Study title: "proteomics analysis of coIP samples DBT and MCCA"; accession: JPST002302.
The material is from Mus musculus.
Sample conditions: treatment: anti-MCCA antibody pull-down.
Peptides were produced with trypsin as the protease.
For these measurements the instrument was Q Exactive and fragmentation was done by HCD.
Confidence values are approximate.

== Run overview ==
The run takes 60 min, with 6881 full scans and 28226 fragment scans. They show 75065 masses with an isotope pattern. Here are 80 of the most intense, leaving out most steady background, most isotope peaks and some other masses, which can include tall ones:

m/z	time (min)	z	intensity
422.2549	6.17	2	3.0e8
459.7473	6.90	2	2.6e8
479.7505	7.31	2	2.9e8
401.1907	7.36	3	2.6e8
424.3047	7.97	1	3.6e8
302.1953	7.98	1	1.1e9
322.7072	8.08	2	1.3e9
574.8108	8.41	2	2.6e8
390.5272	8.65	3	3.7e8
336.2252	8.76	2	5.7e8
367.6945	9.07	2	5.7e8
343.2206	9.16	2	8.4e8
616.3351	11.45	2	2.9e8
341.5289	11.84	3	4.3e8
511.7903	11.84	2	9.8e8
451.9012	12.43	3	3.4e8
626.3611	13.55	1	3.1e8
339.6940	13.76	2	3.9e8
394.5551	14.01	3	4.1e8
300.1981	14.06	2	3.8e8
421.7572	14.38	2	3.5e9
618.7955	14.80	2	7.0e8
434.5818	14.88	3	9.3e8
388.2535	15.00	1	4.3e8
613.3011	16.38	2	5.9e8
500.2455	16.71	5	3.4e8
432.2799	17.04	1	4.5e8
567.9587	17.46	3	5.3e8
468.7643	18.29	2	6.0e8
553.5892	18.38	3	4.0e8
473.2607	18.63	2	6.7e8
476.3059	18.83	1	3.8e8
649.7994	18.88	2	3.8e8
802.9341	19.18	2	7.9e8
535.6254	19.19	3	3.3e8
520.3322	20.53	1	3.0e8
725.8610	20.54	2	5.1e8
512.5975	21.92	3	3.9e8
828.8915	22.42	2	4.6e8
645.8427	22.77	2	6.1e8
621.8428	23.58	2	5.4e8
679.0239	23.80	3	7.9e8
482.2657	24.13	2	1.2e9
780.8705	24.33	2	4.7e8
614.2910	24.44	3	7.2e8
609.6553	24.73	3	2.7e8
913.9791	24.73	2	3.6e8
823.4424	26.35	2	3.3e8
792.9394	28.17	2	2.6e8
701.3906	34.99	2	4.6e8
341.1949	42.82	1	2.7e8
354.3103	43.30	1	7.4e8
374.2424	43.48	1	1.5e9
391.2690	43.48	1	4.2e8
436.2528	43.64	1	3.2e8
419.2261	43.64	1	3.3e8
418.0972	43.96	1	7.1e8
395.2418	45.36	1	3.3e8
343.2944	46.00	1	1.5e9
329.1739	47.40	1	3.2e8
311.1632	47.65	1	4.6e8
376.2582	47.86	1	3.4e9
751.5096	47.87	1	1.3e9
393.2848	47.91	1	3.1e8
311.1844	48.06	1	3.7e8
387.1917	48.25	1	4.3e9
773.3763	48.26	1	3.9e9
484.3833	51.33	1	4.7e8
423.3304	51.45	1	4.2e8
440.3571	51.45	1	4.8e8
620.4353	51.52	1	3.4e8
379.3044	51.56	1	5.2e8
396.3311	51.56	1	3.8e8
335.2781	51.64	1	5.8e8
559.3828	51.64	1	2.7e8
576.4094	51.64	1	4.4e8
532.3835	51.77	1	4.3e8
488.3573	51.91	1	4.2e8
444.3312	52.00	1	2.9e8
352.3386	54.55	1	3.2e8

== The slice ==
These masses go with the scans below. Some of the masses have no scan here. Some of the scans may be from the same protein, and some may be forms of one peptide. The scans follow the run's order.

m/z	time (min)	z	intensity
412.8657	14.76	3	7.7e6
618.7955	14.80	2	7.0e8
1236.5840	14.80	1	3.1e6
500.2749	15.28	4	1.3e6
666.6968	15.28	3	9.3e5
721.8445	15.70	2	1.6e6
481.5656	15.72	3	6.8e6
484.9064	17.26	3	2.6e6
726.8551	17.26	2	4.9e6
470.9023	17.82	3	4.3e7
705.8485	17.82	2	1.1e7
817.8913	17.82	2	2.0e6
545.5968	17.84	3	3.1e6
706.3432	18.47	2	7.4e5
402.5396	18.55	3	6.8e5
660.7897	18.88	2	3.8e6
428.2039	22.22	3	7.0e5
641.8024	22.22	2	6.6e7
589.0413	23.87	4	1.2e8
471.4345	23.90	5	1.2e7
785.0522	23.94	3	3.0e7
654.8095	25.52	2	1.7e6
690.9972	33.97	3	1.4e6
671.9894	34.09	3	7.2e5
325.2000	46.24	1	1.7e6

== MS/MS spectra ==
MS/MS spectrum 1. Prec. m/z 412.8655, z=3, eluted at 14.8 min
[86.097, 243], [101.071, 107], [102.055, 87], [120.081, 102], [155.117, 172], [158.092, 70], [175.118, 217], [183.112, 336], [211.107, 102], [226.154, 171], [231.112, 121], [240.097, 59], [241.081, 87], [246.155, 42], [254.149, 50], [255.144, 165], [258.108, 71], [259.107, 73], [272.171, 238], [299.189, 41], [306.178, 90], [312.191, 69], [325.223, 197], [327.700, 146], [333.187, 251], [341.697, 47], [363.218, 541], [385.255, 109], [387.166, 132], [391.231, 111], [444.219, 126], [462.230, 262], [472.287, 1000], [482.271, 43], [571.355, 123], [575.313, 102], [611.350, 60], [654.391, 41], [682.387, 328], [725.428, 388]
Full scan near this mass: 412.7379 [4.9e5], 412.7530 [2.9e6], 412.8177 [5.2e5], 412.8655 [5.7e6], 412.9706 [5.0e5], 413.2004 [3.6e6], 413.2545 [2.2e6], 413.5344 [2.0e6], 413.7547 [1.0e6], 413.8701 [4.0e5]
Peaks accounted for: y1 = 175.118, y2 = 246.155, y3 = 333.187, y4 = 462.230, y5 = 575.313, y1-17 = 158.092, y4-18 = 444.219, b2-18 = 259.107, b3-18 = 387.166, a1 = 102.055, immonium L/I = 86.097, immonium Q = 101.071, immonium F = 120.081
What it could be:
1) EFQEQLESAR 0.98

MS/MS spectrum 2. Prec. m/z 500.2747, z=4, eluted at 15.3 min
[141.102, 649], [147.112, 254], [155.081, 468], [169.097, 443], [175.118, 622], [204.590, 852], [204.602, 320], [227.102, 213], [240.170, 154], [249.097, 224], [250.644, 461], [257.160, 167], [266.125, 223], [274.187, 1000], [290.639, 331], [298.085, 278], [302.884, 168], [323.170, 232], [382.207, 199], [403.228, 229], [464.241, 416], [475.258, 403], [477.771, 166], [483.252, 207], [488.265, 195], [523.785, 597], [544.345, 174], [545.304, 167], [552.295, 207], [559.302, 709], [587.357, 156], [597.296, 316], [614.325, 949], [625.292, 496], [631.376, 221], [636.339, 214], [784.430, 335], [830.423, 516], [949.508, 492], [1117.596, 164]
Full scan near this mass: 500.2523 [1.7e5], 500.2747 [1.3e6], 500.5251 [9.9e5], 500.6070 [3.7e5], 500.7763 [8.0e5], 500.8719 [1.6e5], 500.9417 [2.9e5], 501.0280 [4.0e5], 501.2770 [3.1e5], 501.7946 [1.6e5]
Peaks accounted for: y1 = 175.118, y2 = 274.187, y3 = 403.228, y4^2 = 250.644, y5 = 614.325, y7 = 784.430, b2 = 266.125, b8 = 949.508, b8^2 = 475.258, b9^2 = 523.785, b10 = 1117.596, b10^2 = 559.302, b12^2 = 636.339, y2-17 = 257.160, y4-17 = 483.252, y5-17 = 597.296, y11-17^2 = 552.295, b2-17 = 249.097, internal AP-28 = 141.102, internal PG = 155.081, internal AP = 169.097, internal PE = 227.102, internal PAPG = 323.170, internal PGIN = 382.207
What it could be:
1) HQKIIEEAPAPGINPEVR 0.99

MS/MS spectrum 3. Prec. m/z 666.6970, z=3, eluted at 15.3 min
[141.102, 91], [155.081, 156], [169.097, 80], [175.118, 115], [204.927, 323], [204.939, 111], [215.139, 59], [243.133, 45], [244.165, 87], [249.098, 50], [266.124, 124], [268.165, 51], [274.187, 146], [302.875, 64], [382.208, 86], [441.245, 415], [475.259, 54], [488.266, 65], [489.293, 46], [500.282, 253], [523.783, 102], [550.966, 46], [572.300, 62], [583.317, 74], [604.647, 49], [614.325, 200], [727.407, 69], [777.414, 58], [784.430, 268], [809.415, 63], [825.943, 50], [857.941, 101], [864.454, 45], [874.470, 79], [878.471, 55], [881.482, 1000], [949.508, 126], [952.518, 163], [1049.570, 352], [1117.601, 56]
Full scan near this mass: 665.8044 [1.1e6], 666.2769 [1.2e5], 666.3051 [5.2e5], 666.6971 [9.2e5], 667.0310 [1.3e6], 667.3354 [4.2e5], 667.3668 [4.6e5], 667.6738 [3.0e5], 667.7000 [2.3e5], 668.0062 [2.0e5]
Same neutral mass as scan 2, in a different charge state and at about the same time. Recurring here: that scan's b8, b8^2, b9^2, b10, y1, y2, y5 and y7.
Peaks accounted for: y1 = 175.118, y2 = 274.187, y4 = 500.282, y5 = 614.325, y6 = 727.407, y7 = 784.430, y8 = 881.482, y8^2 = 441.245, y9 = 952.518, y10 = 1049.570, b2 = 266.124, b7 = 878.471, b8 = 949.508, b8^2 = 475.259, b9^2 = 523.783, b10 = 1117.601, y8-17 = 864.454, b2-17 = 249.098, b4-18 = 489.293, internal AP-28 = 141.102, internal PG = 155.081, internal AP = 169.097, internal IE-28 = 215.139, internal IE = 243.133, internal PGI = 268.165, internal PGIN = 382.208
What it could be:
1) HQKIIEEAPAPGINPEVR 0.99

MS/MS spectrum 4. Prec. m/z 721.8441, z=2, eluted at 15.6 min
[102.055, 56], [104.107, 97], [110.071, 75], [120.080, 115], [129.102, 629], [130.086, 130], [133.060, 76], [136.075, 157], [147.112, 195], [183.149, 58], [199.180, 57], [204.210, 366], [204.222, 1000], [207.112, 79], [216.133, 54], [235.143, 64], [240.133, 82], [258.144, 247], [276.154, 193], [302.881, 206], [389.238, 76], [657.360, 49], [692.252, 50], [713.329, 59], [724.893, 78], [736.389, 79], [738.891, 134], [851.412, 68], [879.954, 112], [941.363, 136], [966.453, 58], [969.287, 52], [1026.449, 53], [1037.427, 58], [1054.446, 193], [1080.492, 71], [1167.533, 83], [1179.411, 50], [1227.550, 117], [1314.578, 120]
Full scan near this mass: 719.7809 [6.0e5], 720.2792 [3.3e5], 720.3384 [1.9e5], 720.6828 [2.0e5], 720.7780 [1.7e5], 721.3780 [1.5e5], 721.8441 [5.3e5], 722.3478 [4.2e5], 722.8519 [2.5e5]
Peaks accounted for: y1 = 147.112, y2 = 276.154, y3 = 389.238, y6 = 736.389, y7 = 851.412, y9 = 1080.492, y10 = 1227.550, y11 = 1314.578, b2 = 216.133, b8 = 941.363, b9 = 1054.446, b10 = 1167.533, y1-18 = 129.102, y1-17 = 130.086, y2-18 = 258.144, b9-17 = 1037.427, a9 = 1026.449, parent-17^2 = 713.329, immonium E = 102.055, immonium F = 120.080
What it could be:
1) KSFNDDAM(+31.99)LIEK 0.85

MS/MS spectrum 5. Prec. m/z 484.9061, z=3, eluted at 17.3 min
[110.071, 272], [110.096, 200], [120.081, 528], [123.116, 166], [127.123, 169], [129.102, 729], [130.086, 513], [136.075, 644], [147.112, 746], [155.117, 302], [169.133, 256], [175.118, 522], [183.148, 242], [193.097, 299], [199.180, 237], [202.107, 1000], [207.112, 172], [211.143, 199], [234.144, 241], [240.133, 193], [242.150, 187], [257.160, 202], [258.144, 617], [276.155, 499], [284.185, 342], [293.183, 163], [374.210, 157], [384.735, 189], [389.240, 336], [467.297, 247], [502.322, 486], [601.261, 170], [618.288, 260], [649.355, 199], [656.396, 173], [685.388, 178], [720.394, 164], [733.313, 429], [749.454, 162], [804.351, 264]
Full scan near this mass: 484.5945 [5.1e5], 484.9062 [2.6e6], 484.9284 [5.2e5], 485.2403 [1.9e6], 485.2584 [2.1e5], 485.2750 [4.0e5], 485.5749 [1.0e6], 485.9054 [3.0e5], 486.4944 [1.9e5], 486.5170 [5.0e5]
Compared with scan 4, the neutral mass is about 10.02 Da heavier. Recurring here: scan 4's y1, y2 and y3.
Peaks accounted for: y1 = 147.112, y2 = 276.155, y3 = 389.240, y4 = 502.322, y5 = 649.355, y6 = 720.394, b1 = 155.117, b2 = 242.150, b5 = 618.288, b6 = 733.313, b7 = 804.351, y1-18 = 129.102, y1-17 = 130.086, y2-18 = 258.144, y6-64 = 656.396, b5-17 = 601.261, a1 = 127.123, internal M(+15.99)LI = 374.210, immonium F = 120.081
What it could be:
1) (+26.02)-KSFNDDAM(+15.99)LIEK 0.90

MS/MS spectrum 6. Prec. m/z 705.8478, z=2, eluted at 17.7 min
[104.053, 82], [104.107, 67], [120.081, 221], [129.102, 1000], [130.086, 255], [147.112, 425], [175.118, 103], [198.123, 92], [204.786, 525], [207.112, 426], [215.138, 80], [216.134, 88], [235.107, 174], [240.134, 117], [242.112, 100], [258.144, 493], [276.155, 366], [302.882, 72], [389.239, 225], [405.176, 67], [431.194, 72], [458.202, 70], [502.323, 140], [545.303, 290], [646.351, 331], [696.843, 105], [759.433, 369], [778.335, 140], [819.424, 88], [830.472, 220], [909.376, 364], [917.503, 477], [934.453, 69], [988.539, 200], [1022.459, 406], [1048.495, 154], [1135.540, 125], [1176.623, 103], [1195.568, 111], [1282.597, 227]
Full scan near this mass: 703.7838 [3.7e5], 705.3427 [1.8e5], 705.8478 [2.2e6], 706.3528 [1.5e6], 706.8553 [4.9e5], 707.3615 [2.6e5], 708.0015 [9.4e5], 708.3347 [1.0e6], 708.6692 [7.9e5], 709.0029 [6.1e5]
Relative to scan 4, the neutral mass is about 31.99 Da lighter. Shared peaks include that scan's b2, y1, y2 and y3. Shifted by that mass: scan 4's b8 to 909.376, b9 to 1022.459, b10 to 1135.540, y7 to 819.424, y9 to 1048.495.
Peaks accounted for: y1 = 147.112, y2 = 276.155, y3 = 389.239, y4 = 502.323, y7 = 819.424, y8 = 934.453, y9 = 1048.495, y10 = 1195.568, y11 = 1282.597, b2 = 216.134, b7 = 778.335, b8 = 909.376, b9 = 1022.459, b10 = 1135.540, y1-18 = 129.102, y1-17 = 130.086, y2-18 = 258.144, b2-18 = 198.123, parent-18^2 = 696.843, internal SF-28 = 207.112, internal SF = 235.107, internal DAML = 431.194, immonium M = 104.053, immonium F = 120.081
What it could be:
1) KSFNDDAMLIEK 0.99

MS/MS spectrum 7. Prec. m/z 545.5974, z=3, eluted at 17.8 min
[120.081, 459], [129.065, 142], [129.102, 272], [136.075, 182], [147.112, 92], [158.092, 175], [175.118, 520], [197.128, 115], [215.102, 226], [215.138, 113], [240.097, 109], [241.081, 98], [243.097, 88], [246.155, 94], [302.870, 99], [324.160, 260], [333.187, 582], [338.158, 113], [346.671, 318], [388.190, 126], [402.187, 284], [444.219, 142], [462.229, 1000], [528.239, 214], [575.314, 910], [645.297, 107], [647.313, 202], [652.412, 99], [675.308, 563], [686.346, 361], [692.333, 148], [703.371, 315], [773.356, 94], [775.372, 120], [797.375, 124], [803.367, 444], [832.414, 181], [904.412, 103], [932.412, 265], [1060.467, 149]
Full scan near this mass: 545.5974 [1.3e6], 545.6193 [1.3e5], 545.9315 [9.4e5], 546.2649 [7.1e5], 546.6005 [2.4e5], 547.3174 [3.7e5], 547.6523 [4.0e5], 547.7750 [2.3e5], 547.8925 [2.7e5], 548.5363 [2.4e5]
Compared with scan 1, this peptide measures about 398.20 Da heavier. Shared peaks include scan 1's y1, y2, y3, y4 and y5.
Peaks accounted for: y1 = 175.118, y2 = 246.155, y3 = 333.187, y4 = 462.229, y5 = 575.314, y6 = 703.371, y7 = 832.414, b2 = 243.097, b4 = 528.239, b5 = 675.308, b5^2 = 338.158, b6 = 803.367, b6^2 = 402.187, b7 = 932.412, b8 = 1060.467, y1-17 = 158.092, y4-18 = 444.219, y6-17 = 686.346, a2 = 215.102, a5 = 647.313, a6 = 775.372, a7 = 904.412, immonium F = 120.081
What it could be:
1) (+26.02)-SEREFQEQLESAR 0.85

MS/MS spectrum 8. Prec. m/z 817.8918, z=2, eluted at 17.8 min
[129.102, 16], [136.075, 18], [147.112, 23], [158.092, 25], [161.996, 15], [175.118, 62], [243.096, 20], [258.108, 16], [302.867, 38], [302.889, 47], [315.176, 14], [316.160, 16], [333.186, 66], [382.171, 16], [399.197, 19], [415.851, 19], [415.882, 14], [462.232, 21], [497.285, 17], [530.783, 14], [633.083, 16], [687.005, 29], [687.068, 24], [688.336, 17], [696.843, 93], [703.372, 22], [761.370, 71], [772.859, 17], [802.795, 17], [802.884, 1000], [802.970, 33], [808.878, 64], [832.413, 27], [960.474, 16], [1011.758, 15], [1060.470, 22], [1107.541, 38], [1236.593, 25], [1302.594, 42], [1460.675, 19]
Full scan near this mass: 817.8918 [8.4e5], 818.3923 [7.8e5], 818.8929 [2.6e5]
The same neutral mass as scan 7, in a different charge state and at about the same time. Shared peaks include that scan's b2, b8, y1, y3, y4, y6 and y7.
Peaks accounted for: y1 = 175.118, y3 = 333.186, y4 = 462.232, y6 = 703.372, y7 = 832.413, y8 = 960.474, y9 = 1107.541, y10 = 1236.593, y11^2 = 696.843, y12^2 = 761.370, b2 = 243.096, b3 = 399.197, b8 = 1060.470, b10 = 1302.594, b12 = 1460.675, y1-17 = 158.092, y3-18 = 315.176, y3-17 = 316.160, y11-17^2 = 688.336, b3-17 = 382.171, parent-18^2 = 808.878
What it could be:
1) (+26.02)-SEREFQEQLESAR 0.85

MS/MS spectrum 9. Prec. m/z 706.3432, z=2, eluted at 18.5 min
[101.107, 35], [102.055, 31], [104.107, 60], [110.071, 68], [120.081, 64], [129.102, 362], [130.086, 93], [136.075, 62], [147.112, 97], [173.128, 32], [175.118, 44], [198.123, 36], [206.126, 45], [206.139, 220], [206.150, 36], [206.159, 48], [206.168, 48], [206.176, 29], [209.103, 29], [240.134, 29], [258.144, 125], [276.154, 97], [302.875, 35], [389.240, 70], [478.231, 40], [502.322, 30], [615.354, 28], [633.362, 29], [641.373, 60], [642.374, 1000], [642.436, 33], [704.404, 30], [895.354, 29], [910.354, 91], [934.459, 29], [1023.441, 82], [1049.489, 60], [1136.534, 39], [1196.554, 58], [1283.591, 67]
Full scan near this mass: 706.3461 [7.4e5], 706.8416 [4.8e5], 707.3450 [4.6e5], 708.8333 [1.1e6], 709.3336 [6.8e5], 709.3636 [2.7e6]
Relative to scan 6, the neutral mass is about 0.99 Da heavier. The peaks in common include scan 6's y1, y2, y3, y4 and y8. Shifted by that mass: scan 6's b8 to 910.354, b9 to 1023.441, b10 to 1136.534, y9 to 1049.489, y10 to 1196.554.
Peaks accounted for: y1 = 147.112, y2 = 276.154, y3 = 389.240, y4 = 502.322, y5 = 633.362, y6 = 704.404, y8 = 934.459, y9 = 1049.489, y10 = 1196.554, y11 = 1283.591, b4 = 478.231, b8 = 910.354, b9 = 1023.441, b10 = 1136.534, y1-18 = 129.102, y1-17 = 130.086, y2-18 = 258.144, y5-18 = 615.354, b2-18 = 198.123, a1 = 101.107, immonium E = 102.055, immonium F = 120.081
What it could be:
1) KSFN(+0.98)DDAMLIEK 0.99

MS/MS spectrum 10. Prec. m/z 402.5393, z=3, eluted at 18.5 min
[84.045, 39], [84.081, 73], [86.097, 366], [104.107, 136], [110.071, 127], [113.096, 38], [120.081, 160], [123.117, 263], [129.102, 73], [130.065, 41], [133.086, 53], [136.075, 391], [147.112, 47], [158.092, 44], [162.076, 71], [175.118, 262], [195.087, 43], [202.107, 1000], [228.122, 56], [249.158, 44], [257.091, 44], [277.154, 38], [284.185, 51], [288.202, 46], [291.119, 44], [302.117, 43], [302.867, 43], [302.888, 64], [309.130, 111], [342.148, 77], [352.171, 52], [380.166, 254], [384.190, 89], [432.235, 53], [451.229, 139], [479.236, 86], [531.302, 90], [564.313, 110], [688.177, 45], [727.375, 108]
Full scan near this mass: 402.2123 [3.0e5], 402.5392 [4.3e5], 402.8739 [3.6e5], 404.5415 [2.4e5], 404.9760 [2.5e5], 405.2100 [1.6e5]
Peaks accounted for: y1 = 175.118, y3 = 451.229, y4 = 564.313, y5 = 727.375, b2 = 195.087, b3 = 309.130, b4 = 380.166, b5 = 479.236, y1-17 = 158.092, b3-18 = 291.119, a4 = 352.171, internal YL-28 = 249.158, internal YL = 277.154, immonium E-18 = 84.045, immonium L/I = 86.097, immonium H = 110.071, immonium F = 120.081, immonium Y = 136.075
What it could be:
1) HGNAVYLFER 0.99

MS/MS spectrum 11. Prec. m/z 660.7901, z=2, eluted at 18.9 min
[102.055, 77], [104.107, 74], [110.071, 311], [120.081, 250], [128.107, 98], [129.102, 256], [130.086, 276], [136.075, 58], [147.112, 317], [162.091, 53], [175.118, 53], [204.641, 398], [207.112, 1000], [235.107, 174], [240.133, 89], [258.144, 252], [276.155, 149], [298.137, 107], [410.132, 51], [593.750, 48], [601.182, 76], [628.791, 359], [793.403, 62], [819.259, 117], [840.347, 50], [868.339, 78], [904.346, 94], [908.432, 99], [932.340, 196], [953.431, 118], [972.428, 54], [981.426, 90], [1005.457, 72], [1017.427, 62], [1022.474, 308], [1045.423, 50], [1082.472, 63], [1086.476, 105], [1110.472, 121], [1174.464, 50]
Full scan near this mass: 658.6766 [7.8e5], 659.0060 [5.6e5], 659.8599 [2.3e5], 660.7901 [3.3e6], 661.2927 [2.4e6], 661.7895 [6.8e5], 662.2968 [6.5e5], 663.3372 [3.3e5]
Relative to scan 6, the neutral mass is about 90.12 Da lighter. Recurring here: that scan's y1 and y2. Shifted by that mass: scan 6's b8 to 819.259 (b7 here), b9 to 932.340 (b8 here), b10 to 1045.423 (b9 here).
Peaks accounted for: y1 = 147.112, y2 = 276.155, y8 = 972.428, y9 = 1086.476, b2 = 235.107, b5 = 601.182, b7 = 819.259, b8 = 932.340, b9 = 1045.423, b10 = 1174.464, y1-18 = 129.102, y1-17 = 130.086, y2-18 = 258.144, y8-64 = 908.432, y9-64 = 1022.474, b8-64 = 868.339, b9-64 = 981.426, b10-64 = 1110.472, a2 = 207.112, a8 = 904.346, a9 = 1017.427, parent-64^2 = 628.791, immonium E = 102.055, immonium F = 120.081
What it could be:
1) SFNDDAM(+15.99)LIEK + a sodium ion in place of a proton (+21.982 Da) (site open) 0.90

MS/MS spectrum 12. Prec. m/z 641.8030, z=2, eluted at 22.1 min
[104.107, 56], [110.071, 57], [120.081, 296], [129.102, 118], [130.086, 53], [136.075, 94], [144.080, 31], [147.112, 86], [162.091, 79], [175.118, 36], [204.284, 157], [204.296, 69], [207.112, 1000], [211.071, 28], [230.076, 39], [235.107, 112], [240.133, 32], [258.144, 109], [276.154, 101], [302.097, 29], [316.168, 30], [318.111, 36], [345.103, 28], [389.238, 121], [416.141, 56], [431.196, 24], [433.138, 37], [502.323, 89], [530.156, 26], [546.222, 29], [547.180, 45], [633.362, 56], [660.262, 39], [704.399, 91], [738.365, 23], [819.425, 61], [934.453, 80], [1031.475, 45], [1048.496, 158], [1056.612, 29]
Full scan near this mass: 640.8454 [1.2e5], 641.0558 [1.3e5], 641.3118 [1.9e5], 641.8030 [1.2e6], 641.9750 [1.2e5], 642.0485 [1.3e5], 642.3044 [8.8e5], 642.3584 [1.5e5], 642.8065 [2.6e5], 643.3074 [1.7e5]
Against scan 6, this peptide measures about 128.09 Da lighter. Shared peaks include scan 6's y1, y2, y3, y4, y7, y8 and y9.
Peaks accounted for: y1 = 147.112, y2 = 276.154, y3 = 389.238, y4 = 502.323, y5 = 633.362, y6 = 704.399, y7 = 819.425, y8 = 934.453, y9 = 1048.496, b2 = 235.107, y1-18 = 129.102, y1-17 = 130.086, y2-18 = 258.144, y9-17 = 1031.475, a2 = 207.112, internal ND = 230.076, internal DDA = 302.097, internal AML = 316.168, internal DAM = 318.111, internal NDD = 345.103, internal NDDA = 416.141, internal DAML = 431.196, internal DDAM = 433.138, immonium F = 120.081
What it could be:
1) SFNDDAMLIEK 0.99

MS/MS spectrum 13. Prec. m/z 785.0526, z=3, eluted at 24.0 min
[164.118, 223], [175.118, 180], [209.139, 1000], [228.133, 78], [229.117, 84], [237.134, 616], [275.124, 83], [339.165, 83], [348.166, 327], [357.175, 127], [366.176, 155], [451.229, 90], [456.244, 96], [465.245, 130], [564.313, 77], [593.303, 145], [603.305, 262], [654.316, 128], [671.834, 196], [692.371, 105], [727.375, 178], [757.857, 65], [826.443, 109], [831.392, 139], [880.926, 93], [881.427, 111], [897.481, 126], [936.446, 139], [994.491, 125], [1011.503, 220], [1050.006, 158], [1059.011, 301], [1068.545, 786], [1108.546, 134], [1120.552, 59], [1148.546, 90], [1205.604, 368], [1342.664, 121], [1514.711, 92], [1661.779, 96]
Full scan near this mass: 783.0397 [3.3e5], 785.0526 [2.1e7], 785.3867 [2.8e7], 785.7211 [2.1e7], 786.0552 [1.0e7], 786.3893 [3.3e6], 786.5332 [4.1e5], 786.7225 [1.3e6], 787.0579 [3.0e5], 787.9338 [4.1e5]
Against scan 10, the neutral mass is about 1147.54 Da heavier. Shared peaks include that scan's y1, y3, y4 and y5.
Peaks accounted for: y1 = 175.118, y3 = 451.229, y4 = 564.313, y5 = 727.375, y6 = 826.443, y7 = 897.481, y9 = 1068.545, y10 = 1205.604, y10^2 = 603.305, y11 = 1342.664, y11^2 = 671.834, y13 = 1514.711, y13^2 = 757.857, y14 = 1661.779, y14^2 = 831.392, y15^2 = 880.926, y17^2 = 994.491, y18^2 = 1059.011, y19^2 = 1108.546, b2 = 237.134, b3 = 366.176, b4 = 465.245, b5 = 593.303, b6 = 692.371, b10 = 1148.546, y16-17^2 = 936.446, y18-18^2 = 1050.006, b3-18 = 348.166, a2 = 209.139, a10 = 1120.552, internal VQ = 228.133, internal VE = 229.117, internal HH = 275.124, internal EVQ-18 = 339.165, internal EVQ = 357.175, internal VEVQ = 456.244, y15^2 13C = 881.427
What it could be:
1) HVEVQVFGDHHGNAVYLFER 0.99

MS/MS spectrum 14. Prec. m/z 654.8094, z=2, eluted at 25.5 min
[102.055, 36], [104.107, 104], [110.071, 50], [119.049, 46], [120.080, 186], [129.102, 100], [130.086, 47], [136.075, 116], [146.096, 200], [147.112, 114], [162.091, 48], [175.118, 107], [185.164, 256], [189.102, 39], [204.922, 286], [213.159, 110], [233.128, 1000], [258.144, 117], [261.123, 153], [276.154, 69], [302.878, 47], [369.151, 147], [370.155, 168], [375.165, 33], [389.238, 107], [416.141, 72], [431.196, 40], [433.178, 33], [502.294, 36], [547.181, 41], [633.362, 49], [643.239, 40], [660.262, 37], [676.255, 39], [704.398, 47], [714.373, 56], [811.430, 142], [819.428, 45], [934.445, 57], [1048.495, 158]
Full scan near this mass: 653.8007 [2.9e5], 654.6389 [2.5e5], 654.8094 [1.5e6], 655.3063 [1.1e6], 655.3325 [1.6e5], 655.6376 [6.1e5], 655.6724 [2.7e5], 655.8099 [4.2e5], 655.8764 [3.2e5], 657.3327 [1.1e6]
Relative to scan 12, the neutral mass is about 26.01 Da heavier. Recurring here: that scan's y1, y2, y3, y5, y6, y7, y8 and y9. Shifted by that mass: that scan's b2 to 261.123.
Peaks accounted for: y1 = 147.112, y2 = 276.154, y3 = 389.238, y5 = 633.362, y6 = 704.398, y7 = 819.428, y8 = 934.445, y9 = 1048.495, b2 = 261.123, b3 = 375.165, b6 = 676.255, y1-18 = 129.102, y1-17 = 130.086, y2-18 = 258.144, a2 = 233.128, internal NDDA = 416.141, internal DAML = 431.196, immonium E = 102.055, immonium F = 120.080
What it could be:
1) (+26.02)-SFNDDAMLIEK 0.75

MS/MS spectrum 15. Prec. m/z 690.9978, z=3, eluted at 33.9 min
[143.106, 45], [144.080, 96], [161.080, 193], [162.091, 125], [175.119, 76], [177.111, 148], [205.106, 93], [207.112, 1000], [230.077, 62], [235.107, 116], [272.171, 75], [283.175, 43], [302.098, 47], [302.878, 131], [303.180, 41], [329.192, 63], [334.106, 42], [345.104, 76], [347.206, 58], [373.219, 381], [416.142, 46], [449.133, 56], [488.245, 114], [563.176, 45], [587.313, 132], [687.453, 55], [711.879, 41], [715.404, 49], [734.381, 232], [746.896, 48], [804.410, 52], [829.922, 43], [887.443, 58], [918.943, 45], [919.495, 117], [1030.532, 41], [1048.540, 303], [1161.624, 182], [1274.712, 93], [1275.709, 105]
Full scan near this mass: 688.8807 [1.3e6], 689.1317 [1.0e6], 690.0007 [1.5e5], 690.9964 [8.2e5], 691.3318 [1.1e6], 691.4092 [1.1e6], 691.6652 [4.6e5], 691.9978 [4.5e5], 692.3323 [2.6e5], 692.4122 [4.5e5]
Peaks accounted for: y1 = 175.119, y2 = 272.171, y3 = 373.219, y4 = 488.245, y5 = 587.313, y6 = 734.381, y7 = 919.495, y8 = 1048.540, y9 = 1161.624, y10 = 1274.712, y12^2 = 746.896, y13^2 = 804.410, y15^2 = 918.943, b2 = 235.107, y8-18 = 1030.532, a2 = 207.112, internal ND = 230.077, internal DDA = 302.098, internal DAM(+15.99) = 334.106, internal NDD = 345.104, internal NDDA = 416.142, internal DDAM(+15.99) = 449.133, y10 13C = 1275.709
What it could be:
1) SFNDDAM(+15.99)LIEK(+57.02)FVDTPR 0.90

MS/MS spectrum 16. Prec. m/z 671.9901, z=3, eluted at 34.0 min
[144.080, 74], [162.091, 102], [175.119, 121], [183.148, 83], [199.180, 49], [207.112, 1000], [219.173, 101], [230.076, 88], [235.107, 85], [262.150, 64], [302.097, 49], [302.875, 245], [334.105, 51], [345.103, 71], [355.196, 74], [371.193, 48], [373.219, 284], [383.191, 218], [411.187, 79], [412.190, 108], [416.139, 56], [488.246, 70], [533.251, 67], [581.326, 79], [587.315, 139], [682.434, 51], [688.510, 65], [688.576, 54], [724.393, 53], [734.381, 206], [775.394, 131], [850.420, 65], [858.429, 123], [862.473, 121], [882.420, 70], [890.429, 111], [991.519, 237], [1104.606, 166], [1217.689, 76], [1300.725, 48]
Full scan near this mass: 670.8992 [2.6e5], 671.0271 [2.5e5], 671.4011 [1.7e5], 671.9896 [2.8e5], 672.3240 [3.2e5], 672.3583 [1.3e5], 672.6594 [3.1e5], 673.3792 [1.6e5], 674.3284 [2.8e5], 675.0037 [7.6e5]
Relative to scan 15, the neutral mass is about 57.02 Da lighter. Recurring here: scan 15's b2, y1, y3, y4, y5 and y6. Shifted by that mass, divided by the ion's charge: that scan's y7 to 862.473, y8 to 991.519, y9 to 1104.606, y10 to 1217.689, y15^2 to 890.429.
Peaks accounted for: y1 = 175.119, y3 = 373.219, y4 = 488.246, y5 = 587.315, y6 = 734.381, y7 = 862.473, y8 = 991.519, y9 = 1104.606, y10 = 1217.689, y15^2 = 890.429, b2 = 235.107, y11-64 = 1300.725, y15-64^2 = 858.429, a2 = 207.112, internal ND = 230.076, internal DDA = 302.097, internal DAM(+15.99) = 334.105, internal NDD = 345.103, internal NDDA = 416.139
What it could be:
1) SFNDDAM(+15.99)LIEKFVDTPR 0.99

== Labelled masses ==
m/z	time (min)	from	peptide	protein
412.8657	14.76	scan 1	EFQEQLESAR	Mccc1
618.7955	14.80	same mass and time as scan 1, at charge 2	EFQEQLESAR	Mccc1
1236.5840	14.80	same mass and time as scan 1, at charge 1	EFQEQLESAR	Mccc1
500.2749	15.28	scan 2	HQKIIEEAPAPGINPEVR	Mccc1
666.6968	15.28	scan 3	HQKIIEEAPAPGINPEVR	Mccc1
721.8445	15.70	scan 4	KSFNDDAM(+31.99)LIEK	Mccc1
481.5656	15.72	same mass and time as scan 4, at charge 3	KSFNDDAM(+31.99)LIEK	Mccc1
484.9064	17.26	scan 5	(+26.02)-KSFNDDAM(+15.99)LIEK	Mccc1
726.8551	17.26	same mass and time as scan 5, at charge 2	(+26.02)-KSFNDDAM(+15.99)LIEK	Mccc1
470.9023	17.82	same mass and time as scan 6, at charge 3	KSFNDDAMLIEK	Mccc1
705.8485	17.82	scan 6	KSFNDDAMLIEK	Mccc1
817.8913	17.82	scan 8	(+26.02)-SEREFQEQLESAR	Mccc1
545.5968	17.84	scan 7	(+26.02)-SEREFQEQLESAR	Mccc1
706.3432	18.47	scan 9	KSFN(+0.98)DDAMLIEK	Mccc1
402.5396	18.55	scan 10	HGNAVYLFER	Mccc1
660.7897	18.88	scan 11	SFNDDAM(+15.99)LIEK with a sodium ion in place of a proton (+21.982 Da) (unlocalised)	Mccc1
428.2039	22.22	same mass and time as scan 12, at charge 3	SFNDDAMLIEK	Mccc1
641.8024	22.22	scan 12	SFNDDAMLIEK	Mccc1
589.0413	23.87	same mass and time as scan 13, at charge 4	HVEVQVFGDHHGNAVYLFER	Mccc1
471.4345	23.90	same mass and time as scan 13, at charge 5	HVEVQVFGDHHGNAVYLFER	Mccc1
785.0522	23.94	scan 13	HVEVQVFGDHHGNAVYLFER	Mccc1
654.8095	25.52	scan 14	(+26.02)-SFNDDAMLIEK (uncertain)	Mccc1, if the peptide is right
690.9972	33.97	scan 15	SFNDDAM(+15.99)LIEK(+57.02)FVDTPR	Mccc1
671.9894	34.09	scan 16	SFNDDAM(+15.99)LIEKFVDTPR	Mccc1
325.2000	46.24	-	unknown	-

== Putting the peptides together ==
- Scans 1, 2, 3, 4, 5, 6, 7, 8, 9, 10, 11, 12, 13, 15 and 16: 8 peptides of Methylcrotonoyl-CoA carboxylase subunit alpha, mitochondrial (Mccc1, Q99MR8). These scans cover residues 216-228, 233-270 and 278-295 of its 717 residues. Scan 14 may belong here too.